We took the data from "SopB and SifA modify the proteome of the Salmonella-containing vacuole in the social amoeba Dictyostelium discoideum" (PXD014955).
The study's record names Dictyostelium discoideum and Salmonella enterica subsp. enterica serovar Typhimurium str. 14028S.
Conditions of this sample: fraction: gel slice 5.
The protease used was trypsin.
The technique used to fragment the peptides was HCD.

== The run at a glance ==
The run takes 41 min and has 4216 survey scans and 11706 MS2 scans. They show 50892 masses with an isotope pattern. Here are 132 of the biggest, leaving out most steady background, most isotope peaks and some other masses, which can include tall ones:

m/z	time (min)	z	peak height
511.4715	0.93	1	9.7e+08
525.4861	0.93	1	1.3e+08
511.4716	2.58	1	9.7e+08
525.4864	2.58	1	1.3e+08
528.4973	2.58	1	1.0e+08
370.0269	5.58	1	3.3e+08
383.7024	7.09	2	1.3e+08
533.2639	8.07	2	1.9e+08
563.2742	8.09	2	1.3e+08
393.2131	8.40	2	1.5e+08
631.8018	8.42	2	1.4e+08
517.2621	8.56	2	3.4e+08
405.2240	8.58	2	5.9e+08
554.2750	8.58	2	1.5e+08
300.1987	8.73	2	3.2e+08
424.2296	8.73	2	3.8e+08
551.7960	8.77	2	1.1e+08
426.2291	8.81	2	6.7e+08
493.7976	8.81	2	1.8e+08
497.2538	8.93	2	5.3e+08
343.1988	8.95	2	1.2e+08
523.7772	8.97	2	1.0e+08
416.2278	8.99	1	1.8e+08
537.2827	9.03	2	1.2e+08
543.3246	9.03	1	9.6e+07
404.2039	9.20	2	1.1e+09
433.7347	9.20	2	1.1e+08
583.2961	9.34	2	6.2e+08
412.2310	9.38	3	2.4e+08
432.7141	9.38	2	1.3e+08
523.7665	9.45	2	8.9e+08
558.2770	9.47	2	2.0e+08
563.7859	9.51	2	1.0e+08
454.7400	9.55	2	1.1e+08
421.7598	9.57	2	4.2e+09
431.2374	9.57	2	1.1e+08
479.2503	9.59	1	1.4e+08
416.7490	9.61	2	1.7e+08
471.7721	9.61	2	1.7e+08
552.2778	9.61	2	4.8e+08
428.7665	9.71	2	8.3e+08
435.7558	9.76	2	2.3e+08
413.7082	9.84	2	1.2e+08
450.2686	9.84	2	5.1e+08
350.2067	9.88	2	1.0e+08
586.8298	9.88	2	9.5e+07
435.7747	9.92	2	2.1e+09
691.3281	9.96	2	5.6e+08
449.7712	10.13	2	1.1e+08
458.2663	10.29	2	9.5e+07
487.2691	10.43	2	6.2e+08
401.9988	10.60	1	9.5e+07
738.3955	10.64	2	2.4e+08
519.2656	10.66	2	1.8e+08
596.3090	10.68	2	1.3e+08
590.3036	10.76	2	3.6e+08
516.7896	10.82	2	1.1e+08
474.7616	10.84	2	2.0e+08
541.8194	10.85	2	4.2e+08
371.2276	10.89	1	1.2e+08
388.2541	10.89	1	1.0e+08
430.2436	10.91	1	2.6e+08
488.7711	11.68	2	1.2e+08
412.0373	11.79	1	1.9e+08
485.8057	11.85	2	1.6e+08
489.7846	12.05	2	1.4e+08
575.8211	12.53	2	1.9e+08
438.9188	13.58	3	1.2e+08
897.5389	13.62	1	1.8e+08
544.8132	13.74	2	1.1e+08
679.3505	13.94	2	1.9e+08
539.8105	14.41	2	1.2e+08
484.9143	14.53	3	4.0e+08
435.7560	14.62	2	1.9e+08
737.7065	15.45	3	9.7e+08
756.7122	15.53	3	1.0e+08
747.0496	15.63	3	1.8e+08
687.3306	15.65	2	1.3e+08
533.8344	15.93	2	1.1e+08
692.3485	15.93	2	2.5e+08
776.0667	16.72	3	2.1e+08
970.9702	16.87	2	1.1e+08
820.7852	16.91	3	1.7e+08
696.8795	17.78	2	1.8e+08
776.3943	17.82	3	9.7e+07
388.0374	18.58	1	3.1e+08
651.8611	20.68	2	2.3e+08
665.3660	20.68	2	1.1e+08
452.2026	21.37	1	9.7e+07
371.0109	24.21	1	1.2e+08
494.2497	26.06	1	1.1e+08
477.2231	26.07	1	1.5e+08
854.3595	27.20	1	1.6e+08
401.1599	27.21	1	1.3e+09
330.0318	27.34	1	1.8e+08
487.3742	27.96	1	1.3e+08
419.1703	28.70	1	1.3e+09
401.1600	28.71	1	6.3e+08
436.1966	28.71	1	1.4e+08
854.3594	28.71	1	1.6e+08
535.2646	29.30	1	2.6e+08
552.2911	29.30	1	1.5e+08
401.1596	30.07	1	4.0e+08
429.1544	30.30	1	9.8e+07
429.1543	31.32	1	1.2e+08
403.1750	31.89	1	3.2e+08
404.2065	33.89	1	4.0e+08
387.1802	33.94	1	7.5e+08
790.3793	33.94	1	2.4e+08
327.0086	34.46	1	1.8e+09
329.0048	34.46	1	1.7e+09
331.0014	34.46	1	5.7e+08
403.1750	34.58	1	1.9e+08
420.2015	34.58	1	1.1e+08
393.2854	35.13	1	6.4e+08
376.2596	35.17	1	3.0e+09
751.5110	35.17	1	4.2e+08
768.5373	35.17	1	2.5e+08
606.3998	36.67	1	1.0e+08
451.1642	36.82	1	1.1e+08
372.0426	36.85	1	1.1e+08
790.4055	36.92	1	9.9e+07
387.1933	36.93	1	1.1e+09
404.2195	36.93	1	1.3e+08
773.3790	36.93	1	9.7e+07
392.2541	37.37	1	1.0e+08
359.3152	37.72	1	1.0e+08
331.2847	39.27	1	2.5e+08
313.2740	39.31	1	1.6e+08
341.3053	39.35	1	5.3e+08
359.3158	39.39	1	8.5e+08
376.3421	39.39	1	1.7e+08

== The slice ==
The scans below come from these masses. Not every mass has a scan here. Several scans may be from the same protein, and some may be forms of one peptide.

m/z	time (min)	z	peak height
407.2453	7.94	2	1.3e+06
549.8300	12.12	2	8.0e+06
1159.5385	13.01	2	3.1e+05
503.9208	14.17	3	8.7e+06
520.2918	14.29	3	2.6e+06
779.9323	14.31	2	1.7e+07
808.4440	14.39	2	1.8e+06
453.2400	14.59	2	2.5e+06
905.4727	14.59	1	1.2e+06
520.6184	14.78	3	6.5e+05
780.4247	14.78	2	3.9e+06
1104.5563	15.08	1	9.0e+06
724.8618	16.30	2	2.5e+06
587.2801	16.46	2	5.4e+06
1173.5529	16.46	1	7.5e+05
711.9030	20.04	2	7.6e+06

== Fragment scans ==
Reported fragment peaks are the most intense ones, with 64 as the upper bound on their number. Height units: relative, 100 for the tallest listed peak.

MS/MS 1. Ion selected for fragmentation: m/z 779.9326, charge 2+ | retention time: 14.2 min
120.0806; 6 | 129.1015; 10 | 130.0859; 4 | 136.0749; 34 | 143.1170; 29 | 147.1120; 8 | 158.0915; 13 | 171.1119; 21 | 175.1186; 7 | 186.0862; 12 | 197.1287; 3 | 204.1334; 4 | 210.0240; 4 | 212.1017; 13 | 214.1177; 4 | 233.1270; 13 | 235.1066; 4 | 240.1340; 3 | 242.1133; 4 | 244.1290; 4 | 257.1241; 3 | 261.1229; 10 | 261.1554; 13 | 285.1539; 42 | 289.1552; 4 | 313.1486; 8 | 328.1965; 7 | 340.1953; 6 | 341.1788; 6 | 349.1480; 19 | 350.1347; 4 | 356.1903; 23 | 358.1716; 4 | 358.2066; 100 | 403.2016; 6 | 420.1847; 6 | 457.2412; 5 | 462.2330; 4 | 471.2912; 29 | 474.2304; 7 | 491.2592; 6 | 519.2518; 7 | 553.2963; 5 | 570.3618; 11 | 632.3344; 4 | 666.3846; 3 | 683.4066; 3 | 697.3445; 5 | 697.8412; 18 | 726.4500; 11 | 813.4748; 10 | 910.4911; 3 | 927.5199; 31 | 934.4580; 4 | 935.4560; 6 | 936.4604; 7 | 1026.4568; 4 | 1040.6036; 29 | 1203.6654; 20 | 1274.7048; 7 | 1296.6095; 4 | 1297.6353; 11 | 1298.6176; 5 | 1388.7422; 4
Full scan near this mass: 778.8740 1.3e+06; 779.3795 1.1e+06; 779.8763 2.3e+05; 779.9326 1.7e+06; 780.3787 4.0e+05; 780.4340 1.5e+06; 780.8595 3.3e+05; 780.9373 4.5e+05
Identified fragments:
147.11	y1+
261.16	y2+
358.21	y3+
471.29	y4+
570.36	y5+
726.45	y7+
813.47	y8+
927.52	y9+
1040.60	y10+
1203.67	y11+
1274.70	y12+
1388.74	y13+
171.11	b2+
285.15	b3+
356.19	b4+
519.25	b5+
632.33	b6+
129.10	y1-H2O+
130.09	y1-NH3+
244.13	y2-NH3+
340.20	y3-H2O+
341.18	y3-NH3+
910.49	y9-NH3+
143.12	a2+
328.20	a4+
491.26	a5+
158.09	internal NA-CO
186.09	internal NA
212.10	internal PN
214.12	internal VN
235.11	internal AY
349.15	internal NAY
358.17	internal NSGV
462.23	internal NAYL
136.07	imm(Y)
Peptide: AVNAYLNSGVVLPNK - almost certain
From: Peptidase S53 domain-containing protein (DDB_G0290333, Q54G77)

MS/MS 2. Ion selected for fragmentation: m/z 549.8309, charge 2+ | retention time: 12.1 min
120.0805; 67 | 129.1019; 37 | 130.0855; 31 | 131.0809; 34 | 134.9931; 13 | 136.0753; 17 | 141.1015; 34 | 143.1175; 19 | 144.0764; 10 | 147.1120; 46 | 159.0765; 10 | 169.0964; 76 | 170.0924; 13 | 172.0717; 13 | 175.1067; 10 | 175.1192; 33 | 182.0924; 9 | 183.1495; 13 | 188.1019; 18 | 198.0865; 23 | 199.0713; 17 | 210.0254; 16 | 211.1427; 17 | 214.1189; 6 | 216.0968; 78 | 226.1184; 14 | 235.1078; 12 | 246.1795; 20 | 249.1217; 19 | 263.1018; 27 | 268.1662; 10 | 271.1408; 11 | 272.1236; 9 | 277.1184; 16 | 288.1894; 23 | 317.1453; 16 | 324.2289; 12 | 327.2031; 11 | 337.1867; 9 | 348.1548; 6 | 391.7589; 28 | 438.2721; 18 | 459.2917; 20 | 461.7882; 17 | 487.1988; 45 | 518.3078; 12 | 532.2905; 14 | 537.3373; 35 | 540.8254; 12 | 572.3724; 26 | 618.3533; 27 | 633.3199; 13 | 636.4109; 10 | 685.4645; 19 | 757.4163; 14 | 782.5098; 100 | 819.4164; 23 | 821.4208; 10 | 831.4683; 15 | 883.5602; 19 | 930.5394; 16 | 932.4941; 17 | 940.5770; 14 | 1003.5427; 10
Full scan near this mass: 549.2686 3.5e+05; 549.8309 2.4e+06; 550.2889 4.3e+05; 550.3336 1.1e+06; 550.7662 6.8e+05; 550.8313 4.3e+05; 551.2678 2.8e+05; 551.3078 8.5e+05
Identified fragments:
147.11	y1+
246.18	y2+
459.29	y4+
572.37	y5+
685.46	y6+
782.51	y7+
391.76	y7++
883.56	y8+
940.58	y9+
159.08	b1+
216.10	b2+
317.15	b3+
129.10	y1-H2O+
130.09	y1-NH3+
461.79	y9-H2O++
198.09	b2-H2O+
131.08	a1+
188.10	a2+
540.83	parent-H2O++
324.23	internal PLI
327.20	internal INV
438.27	internal PLIN
537.34	internal PLINV
Peptide: (+57.02)-TGTPLINVVK - highly likely
From: Peptidase S53 domain-containing protein (DDB_G0290333, Q54G77)

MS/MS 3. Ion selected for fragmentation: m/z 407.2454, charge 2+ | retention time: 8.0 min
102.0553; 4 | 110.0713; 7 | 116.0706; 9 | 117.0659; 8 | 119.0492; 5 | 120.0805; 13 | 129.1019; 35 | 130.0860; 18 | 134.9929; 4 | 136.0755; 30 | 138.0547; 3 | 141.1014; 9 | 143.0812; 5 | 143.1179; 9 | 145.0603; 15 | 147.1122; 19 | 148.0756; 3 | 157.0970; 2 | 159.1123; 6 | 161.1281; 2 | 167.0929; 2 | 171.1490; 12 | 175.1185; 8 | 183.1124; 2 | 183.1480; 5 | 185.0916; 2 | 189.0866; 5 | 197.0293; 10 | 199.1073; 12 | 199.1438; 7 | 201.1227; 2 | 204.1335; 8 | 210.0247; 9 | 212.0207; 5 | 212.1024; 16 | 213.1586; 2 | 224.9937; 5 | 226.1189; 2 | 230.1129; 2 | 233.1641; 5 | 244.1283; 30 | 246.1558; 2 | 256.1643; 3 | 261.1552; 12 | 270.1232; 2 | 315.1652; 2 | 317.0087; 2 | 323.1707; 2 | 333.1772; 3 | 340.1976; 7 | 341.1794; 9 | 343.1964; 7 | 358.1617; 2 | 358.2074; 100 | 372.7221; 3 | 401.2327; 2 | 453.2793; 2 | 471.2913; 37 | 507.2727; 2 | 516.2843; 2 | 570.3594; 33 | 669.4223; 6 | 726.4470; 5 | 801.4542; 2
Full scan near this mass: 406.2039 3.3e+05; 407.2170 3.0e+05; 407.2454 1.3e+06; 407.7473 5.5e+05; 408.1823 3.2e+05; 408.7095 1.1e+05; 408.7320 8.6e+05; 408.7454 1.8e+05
Compared with scan 1, the neutral mass is about 745.37 Da lighter. The peaks in common include that scan's y1+, y2+, y3+, y4+, y5+ and y7+.
Identified fragments:
147.11	y1+
261.16	y2+
358.21	y3+
471.29	y4+
570.36	y5+
669.42	y6+
726.45	y7+
145.06	b2+
244.13	b3+
343.20	b4+
129.10	y1-H2O+
130.09	y1-NH3+
340.20	y3-H2O+
341.18	y3-NH3+
453.28	y4-H2O+
226.12	b3-H2O+
117.07	a2+
157.10	internal GV
171.15	internal VV-CO
199.14	internal VV
212.10	internal PN
213.16	internal VL
256.16	internal GVV
Peptide: SGVVLPNK - almost certain
From: Peptidase S53 domain-containing protein (DDB_G0290333, Q54G77)

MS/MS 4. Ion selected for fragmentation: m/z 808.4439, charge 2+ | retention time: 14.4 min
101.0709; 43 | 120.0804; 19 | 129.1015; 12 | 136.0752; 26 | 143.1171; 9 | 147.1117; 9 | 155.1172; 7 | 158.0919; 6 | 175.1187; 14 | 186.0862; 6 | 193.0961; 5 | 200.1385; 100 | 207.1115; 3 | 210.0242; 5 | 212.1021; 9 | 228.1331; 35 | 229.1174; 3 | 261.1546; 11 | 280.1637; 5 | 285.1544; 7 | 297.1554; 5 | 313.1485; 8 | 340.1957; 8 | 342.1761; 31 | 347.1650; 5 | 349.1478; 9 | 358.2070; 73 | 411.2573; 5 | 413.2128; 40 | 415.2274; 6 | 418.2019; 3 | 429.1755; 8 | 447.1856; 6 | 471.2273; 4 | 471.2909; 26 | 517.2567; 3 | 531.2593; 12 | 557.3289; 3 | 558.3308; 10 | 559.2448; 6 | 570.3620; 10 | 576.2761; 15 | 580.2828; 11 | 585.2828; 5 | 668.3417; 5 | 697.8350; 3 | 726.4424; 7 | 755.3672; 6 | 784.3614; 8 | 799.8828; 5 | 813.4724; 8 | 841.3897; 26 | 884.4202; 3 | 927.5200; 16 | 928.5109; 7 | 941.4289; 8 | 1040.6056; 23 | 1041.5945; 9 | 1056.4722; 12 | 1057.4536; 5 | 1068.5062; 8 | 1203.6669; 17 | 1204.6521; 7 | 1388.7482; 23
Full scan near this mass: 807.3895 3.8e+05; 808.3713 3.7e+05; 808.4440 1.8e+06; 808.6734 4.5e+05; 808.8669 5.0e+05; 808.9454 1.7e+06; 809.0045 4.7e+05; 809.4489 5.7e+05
Compared with scan 1, the neutral mass is about 57.02 Da heavier. Shared peaks include scan 1's y4+, y5+, y7+, y8+, y9+, y10+, y11+ and y13+. Moved by the same mass: scan 1's b2+ to 228.13, b3+ to 342.18, b4+ to 413.21, b5+ to 576.28.
Identified fragments:
147.11	y1+
261.15	y2+
358.21	y3+
471.29	y4+
570.36	y5+
726.44	y7+
813.47	y8+
927.52	y9+
1040.61	y10+
1203.67	y11+
1388.75	y13+
228.13	b2+
342.18	b3+
413.21	b4+
576.28	b5+
129.10	y1-H2O+
340.20	y3-H2O+
559.24	b5-NH3+
101.07	a1+
200.14	a2+
158.09	internal NA-CO
186.09	internal NA
212.10	internal PN
285.15	internal VNA
349.15	internal NAY
136.08	imm(Y)
Peptide: (+57.02)-AVNAYLNSGVVLPNK - more likely than not
From: Peptidase S53 domain-containing protein (DDB_G0290333, Q54G77), if the peptide is right

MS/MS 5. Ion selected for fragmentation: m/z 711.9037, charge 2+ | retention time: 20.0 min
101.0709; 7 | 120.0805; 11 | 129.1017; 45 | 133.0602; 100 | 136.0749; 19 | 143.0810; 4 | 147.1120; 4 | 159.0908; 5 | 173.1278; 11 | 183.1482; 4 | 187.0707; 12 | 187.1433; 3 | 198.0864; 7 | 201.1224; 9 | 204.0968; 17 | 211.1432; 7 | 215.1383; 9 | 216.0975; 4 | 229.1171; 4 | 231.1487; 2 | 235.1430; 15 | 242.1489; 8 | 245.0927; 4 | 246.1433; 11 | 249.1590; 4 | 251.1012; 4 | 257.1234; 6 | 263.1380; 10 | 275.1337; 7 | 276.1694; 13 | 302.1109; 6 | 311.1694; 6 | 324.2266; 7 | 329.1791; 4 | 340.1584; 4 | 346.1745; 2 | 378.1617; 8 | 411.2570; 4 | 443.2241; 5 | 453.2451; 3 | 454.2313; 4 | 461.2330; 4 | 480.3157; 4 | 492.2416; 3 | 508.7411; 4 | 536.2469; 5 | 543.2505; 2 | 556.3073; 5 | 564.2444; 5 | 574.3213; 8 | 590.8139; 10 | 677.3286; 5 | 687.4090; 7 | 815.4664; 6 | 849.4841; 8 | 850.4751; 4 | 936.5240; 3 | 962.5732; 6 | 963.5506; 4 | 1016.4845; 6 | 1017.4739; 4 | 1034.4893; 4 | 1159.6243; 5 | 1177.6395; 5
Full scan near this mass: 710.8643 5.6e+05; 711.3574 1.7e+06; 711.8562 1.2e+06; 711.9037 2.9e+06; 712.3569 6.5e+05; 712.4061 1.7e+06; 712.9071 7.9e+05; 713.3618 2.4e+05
Identified fragments:
133.06	y1+
246.14	y2+
461.23	y4+
574.32	y5+
276.17	b2+
849.48	b7+
962.57	b8+
229.12	y2-NH3+
443.22	y4-H2O+
556.31	y5-H2O+
311.17	internal IQS-H2O
324.23	internal PLL
329.18	internal IQS
411.26	internal PLLS
492.24	internal SYIQ
687.41	internal PLLSYI
101.07	imm(Q)
120.08	imm(F)
136.07	imm(Y)
Peptide: FKPLLSYIQSLN - more likely than not
From: Peptidase S53 domain-containing protein (DDB_G0290333, Q54G77), if the peptide is right

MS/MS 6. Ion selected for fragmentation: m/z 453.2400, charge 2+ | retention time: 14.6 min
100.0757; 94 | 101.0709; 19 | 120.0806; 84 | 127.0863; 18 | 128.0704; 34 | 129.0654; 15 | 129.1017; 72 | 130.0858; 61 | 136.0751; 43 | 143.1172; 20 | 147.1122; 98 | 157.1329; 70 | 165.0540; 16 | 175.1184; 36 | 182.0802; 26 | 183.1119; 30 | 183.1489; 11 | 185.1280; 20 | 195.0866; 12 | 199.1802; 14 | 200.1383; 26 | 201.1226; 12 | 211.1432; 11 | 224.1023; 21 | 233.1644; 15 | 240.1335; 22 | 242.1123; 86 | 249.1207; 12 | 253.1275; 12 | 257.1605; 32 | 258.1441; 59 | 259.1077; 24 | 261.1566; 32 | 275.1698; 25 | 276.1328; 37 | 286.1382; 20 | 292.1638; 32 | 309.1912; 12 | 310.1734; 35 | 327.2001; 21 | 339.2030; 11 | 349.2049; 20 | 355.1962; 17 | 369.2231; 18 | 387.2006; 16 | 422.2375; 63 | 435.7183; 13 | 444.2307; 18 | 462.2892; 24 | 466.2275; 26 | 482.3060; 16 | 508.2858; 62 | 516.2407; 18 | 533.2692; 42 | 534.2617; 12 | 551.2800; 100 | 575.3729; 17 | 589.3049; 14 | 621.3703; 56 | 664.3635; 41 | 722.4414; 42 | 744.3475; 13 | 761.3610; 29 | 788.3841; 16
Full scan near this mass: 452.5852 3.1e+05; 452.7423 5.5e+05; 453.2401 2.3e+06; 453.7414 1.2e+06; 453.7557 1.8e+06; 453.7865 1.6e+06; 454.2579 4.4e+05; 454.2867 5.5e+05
Identified fragments:
147.11	y1+
275.17	y2+
422.24	y3+
551.28	y4+
664.36	y5+
128.07	b1+
242.11	b2+
355.20	b3+
129.10	y1-H2O+
130.09	y1-NH3+
257.16	y2-H2O+
258.14	y2-NH3+
533.27	y4-H2O+
224.10	b2-H2O+
466.23	b4-H2O+
100.08	a1+
327.20	a3+
444.23	parent-H2O++
276.13	internal FQ
101.07	imm(Q)
120.08	imm(F)
Peptide: (+27.99)-VNIEFQK - highly likely
From: Peptidase S53 domain-containing protein (DDB_G0290333, Q54G77)

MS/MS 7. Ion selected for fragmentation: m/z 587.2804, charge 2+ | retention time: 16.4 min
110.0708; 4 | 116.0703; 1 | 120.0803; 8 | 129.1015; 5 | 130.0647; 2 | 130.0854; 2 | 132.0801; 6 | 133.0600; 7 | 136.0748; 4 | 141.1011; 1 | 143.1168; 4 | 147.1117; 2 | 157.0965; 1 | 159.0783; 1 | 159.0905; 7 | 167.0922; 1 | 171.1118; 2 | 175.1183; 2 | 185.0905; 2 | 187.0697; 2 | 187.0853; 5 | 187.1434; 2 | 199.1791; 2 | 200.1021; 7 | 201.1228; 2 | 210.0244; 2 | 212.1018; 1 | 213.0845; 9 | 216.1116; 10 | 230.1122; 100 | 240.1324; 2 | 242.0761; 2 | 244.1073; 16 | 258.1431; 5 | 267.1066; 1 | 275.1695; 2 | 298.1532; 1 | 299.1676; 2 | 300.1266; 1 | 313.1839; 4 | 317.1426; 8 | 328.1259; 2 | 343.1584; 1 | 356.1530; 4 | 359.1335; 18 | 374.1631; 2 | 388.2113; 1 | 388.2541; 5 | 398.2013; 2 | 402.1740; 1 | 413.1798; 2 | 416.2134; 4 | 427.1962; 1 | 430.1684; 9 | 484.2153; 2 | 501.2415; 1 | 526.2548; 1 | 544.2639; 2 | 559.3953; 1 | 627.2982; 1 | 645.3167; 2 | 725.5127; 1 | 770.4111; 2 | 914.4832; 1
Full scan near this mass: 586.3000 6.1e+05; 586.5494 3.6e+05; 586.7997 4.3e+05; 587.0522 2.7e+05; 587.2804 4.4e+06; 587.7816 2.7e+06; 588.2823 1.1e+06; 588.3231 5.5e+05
Identified fragments:
133.06	y1+
230.11	y2+
317.14	y3+
374.16	y4+
544.26	y6+
645.32	y7+
244.11	b2+
359.13	b3+
430.17	b4+
212.10	y2-H2O+
213.08	y2-NH3+
356.15	y4-H2O+
526.25	y6-H2O+
627.30	y7-H2O+
216.11	a2+
402.17	a4+
143.12	internal AV-CO
157.10	internal SP-CO
171.11	internal AV
185.09	internal SP
187.07	internal DA
201.12	internal VT
240.13	internal VTG-H2O
258.14	internal VTG
159.09	imm(W)
Peptide: GWDAVTGLGSPN - almost certain
From: Peptidase S53 domain-containing protein (DDB_G0290333, Q54G77)

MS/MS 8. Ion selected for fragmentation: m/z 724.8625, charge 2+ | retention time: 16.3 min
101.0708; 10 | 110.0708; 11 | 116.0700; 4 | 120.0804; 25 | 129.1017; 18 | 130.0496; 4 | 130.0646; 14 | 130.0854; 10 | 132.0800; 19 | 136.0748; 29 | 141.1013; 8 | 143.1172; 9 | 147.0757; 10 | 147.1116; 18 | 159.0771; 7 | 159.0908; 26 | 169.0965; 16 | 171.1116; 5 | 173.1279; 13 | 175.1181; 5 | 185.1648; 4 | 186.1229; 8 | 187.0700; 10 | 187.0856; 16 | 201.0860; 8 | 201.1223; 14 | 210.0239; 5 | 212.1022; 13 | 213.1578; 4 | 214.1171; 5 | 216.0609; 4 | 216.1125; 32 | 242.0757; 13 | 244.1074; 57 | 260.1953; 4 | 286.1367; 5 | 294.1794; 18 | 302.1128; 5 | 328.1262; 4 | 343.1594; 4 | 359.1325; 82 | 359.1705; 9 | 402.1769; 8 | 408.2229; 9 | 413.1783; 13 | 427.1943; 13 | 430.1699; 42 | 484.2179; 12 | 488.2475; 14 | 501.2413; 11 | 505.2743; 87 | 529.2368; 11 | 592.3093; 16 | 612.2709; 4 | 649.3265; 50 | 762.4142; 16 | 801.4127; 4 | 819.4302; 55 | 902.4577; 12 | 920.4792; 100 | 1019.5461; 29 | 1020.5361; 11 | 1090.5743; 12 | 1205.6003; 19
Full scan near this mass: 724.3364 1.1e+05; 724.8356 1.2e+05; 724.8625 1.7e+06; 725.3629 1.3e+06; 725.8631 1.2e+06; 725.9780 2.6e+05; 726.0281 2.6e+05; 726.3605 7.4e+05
Against scan 7, the neutral mass is about 275.16 Da heavier. The peaks in common include scan 7's b2+, b3+ and b4+. Shifted by that mass: scan 7's y1+ to 408.22 (y3+ here), y2+ to 505.27 (y4+ here), y3+ to 592.31 (y5+ here), y4+ to 649.33 (y6+ here), y6+ to 819.43 (y8+ here).
Identified fragments:
147.11	y1+
294.18	y2+
408.22	y3+
505.27	y4+
592.31	y5+
649.33	y6+
762.41	y7+
819.43	y8+
920.48	y9+
1019.55	y10+
1090.57	y11+
1205.60	y12+
244.11	b2+
359.13	b3+
430.17	b4+
529.24	b5+
129.10	y1-H2O+
130.09	y1-NH3+
488.25	y4-NH3+
612.27	b6-H2O+
216.11	a2+
402.18	a4+
501.24	a5+
143.12	internal AV-CO
159.08	internal TG
171.11	internal AV
173.13	internal VT-CO
187.07	internal DA
201.12	internal VT
212.10	internal PN
286.14	internal DAV
302.11	internal WD
359.17	internal PNF
120.08	imm(F)
159.09	imm(W)
Peptide: GWDAVTGLGSPNFK - almost certain
From: Peptidase S53 domain-containing protein (DDB_G0290333, Q54G77)

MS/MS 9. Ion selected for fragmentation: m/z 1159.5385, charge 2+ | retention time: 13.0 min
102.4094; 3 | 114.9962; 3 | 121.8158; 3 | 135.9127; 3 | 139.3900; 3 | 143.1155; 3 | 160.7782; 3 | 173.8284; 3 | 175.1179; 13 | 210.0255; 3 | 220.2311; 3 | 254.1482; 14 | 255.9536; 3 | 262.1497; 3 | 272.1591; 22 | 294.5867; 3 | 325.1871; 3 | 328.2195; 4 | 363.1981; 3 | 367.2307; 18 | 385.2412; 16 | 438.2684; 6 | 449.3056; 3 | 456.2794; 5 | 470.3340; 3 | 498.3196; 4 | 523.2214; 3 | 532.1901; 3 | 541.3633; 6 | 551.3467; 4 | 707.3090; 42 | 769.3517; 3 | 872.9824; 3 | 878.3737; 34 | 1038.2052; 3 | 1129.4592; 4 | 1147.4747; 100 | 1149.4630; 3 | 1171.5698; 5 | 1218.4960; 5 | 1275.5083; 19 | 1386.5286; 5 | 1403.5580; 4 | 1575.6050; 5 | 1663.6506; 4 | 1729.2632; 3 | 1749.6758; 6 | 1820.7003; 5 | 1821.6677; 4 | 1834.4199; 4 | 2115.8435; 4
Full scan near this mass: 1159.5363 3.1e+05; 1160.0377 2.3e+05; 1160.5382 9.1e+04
Identified fragments:
175.12	y1+
262.15	y2+
363.20	y3+
523.22	y4+
707.31	y6+
878.37	y8+
1147.47	y11+
1218.50	y12+
1749.68	y18+
272.16	b3+
385.24	b4+
498.32	b5+
1129.46	y11-H2O+
254.15	b3-H2O+
367.23	b4-H2O+
551.35	b6-H2O+
143.12	a2+
470.33	a5+
328.22	internal ITL
Peptide: GITLLASSGDQGAPGDGNPSC(+57.02)TSR - almost certain
From: Peptidase S53 domain-containing protein (DDB_G0290333, Q54G77)

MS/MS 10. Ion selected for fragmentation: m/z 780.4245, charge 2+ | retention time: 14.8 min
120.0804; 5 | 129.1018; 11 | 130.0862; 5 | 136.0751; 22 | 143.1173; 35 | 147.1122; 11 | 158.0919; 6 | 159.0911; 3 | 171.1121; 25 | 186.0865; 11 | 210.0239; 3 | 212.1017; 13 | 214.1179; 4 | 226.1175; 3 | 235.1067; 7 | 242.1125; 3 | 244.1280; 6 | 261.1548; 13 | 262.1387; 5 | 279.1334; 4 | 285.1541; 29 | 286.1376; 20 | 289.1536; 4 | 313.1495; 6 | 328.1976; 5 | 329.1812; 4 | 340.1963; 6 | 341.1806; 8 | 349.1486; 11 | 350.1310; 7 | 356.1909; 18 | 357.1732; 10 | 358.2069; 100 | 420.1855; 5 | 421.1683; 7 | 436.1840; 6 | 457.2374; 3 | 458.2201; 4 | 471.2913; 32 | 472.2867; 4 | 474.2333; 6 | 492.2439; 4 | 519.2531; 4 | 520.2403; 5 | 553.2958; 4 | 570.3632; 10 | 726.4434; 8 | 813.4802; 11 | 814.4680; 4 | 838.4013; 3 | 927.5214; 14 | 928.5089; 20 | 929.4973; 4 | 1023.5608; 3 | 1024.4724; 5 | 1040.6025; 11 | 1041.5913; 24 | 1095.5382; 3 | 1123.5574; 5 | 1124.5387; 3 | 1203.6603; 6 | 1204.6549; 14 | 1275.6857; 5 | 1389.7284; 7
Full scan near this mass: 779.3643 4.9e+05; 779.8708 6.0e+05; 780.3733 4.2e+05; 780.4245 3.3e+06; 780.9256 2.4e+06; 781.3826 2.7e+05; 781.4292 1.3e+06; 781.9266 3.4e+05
Against scan 1, the neutral mass is about 0.98 Da heavier. Recurring here: scan 1's b5+, y1+, y2+, y3+, y4+, y5+, y7+ and y8+. Moved by the same mass: that scan's y9+ to 928.51, y10+ to 1041.59, y11+ to 1204.65, y12+ to 1275.69, y13+ to 1389.73.
Identified fragments:
147.11	y1+
261.15	y2+
358.21	y3+
471.29	y4+
570.36	y5+
726.44	y7+
813.48	y8+
928.51	y9+
1041.59	y10+
1204.65	y11+
1275.69	y12+
1389.73	y13+
171.11	b2+
285.15	b3+
356.19	b4+
519.25	b5+
129.10	y1-H2O+
130.09	y1-NH3+
244.13	y2-NH3+
340.20	y3-H2O+
341.18	y3-NH3+
143.12	a2+
328.20	a4+
158.09	internal NA-CO
186.09	internal NA
212.10	internal PN
214.12	internal VN
235.11	internal AY
349.15	internal NAY
136.08	imm(Y)
Peptide: AVNAYLN(+0.98)SGVVLPNK - highly likely
From: Peptidase S53 domain-containing protein (DDB_G0290333, Q54G77)

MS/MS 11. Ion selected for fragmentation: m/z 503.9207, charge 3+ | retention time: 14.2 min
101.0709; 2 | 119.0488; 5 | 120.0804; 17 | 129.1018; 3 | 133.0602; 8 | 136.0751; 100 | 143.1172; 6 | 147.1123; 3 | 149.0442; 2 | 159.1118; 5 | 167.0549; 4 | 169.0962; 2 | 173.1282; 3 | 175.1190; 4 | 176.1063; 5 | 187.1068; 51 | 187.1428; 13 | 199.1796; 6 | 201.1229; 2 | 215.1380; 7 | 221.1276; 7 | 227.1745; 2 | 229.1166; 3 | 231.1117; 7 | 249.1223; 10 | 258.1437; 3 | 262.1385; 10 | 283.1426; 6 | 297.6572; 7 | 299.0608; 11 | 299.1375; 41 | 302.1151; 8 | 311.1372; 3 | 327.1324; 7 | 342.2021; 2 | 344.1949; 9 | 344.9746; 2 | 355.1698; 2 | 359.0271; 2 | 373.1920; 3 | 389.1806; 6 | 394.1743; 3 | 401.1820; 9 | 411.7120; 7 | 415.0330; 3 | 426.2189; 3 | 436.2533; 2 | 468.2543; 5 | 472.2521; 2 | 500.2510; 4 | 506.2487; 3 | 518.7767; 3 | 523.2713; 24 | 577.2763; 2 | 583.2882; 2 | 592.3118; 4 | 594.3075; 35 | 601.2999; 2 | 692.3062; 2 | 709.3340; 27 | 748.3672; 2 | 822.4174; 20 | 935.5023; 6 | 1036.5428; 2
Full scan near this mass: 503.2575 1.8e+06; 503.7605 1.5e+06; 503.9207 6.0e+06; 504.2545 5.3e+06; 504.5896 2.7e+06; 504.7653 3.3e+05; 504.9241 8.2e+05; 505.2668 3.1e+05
Identified fragments:
175.12	y1+
426.22	y3+
523.27	y4+
262.14	y4++
594.31	y5+
297.66	y5++
709.33	y6+
355.17	y6++
822.42	y7+
411.71	y7++
935.50	y8+
468.25	y8++
1036.54	y9+
518.78	y9++
592.31	y10++
327.13	b2+
506.25	y4-NH3+
577.28	y5-NH3+
692.31	y6-NH3+
299.14	a2+
169.10	internal AP
187.14	internal TI-CO
199.18	internal II-CO
201.12	internal ID-CO
215.14	internal TI
221.13	internal FT-CO
227.17	internal II
229.12	internal ID
231.11	internal FT-H2O
249.12	internal FT
283.14	internal YF-CO
311.14	internal YF
342.20	internal IID
120.08	imm(F)
136.08	imm(Y)
Peptide: YYFTIIDAPGH(+57.02)R - more likely than not
From: Elongation factor 1-alpha (eef1a1, P0CT31), if the peptide is right

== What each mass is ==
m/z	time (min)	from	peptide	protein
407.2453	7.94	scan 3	SGVVLPNK	Peptidase S53 domain-containing protein (Q54G77)
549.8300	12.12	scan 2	(+57.02)-TGTPLINVVK	Peptidase S53 domain-containing protein (Q54G77)
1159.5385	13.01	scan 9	GITLLASSGDQGAPGDGNPSC(+57.02)TSR	Peptidase S53 domain-containing protein (Q54G77)
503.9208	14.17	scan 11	YYFTIIDAPGH(+57.02)R (uncertain)	eef1a1, if the peptide is right
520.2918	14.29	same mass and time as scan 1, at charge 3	AVNAYLNSGVVLPNK	Peptidase S53 domain-containing protein (Q54G77)
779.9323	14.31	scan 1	AVNAYLNSGVVLPNK	Peptidase S53 domain-containing protein (Q54G77)
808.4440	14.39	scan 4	(+57.02)-AVNAYLNSGVVLPNK (uncertain)	Peptidase S53 domain-containing protein (Q54G77), if the peptide is right
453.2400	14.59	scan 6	(+27.99)-VNIEFQK	Peptidase S53 domain-containing protein (Q54G77)
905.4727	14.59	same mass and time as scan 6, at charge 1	(+27.99)-VNIEFQK	Peptidase S53 domain-containing protein (Q54G77)
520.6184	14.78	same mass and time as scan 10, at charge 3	AVNAYLN(+0.98)SGVVLPNK	Peptidase S53 domain-containing protein (Q54G77)
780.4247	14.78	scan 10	AVNAYLN(+0.98)SGVVLPNK	Peptidase S53 domain-containing protein (Q54G77)
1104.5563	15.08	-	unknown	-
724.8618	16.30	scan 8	GWDAVTGLGSPNFK	Peptidase S53 domain-containing protein (Q54G77)
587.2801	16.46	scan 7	GWDAVTGLGSPN	Peptidase S53 domain-containing protein (Q54G77)
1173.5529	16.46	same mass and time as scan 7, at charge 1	GWDAVTGLGSPN	Peptidase S53 domain-containing protein (Q54G77)
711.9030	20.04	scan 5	FKPLLSYIQSLN (uncertain)	Peptidase S53 domain-containing protein (Q54G77), if the peptide is right

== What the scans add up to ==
- Scans 1, 2, 3, 6, 7, 8, 9 and 10: 7 peptides of Peptidase S53 domain-containing protein (DDB_G0290333, Q54G77). These scans cover residues 245-254, 342-348, 353-376, 458-472 and 575-588 of its 598 residues. Scans 4 and 5 may belong here too.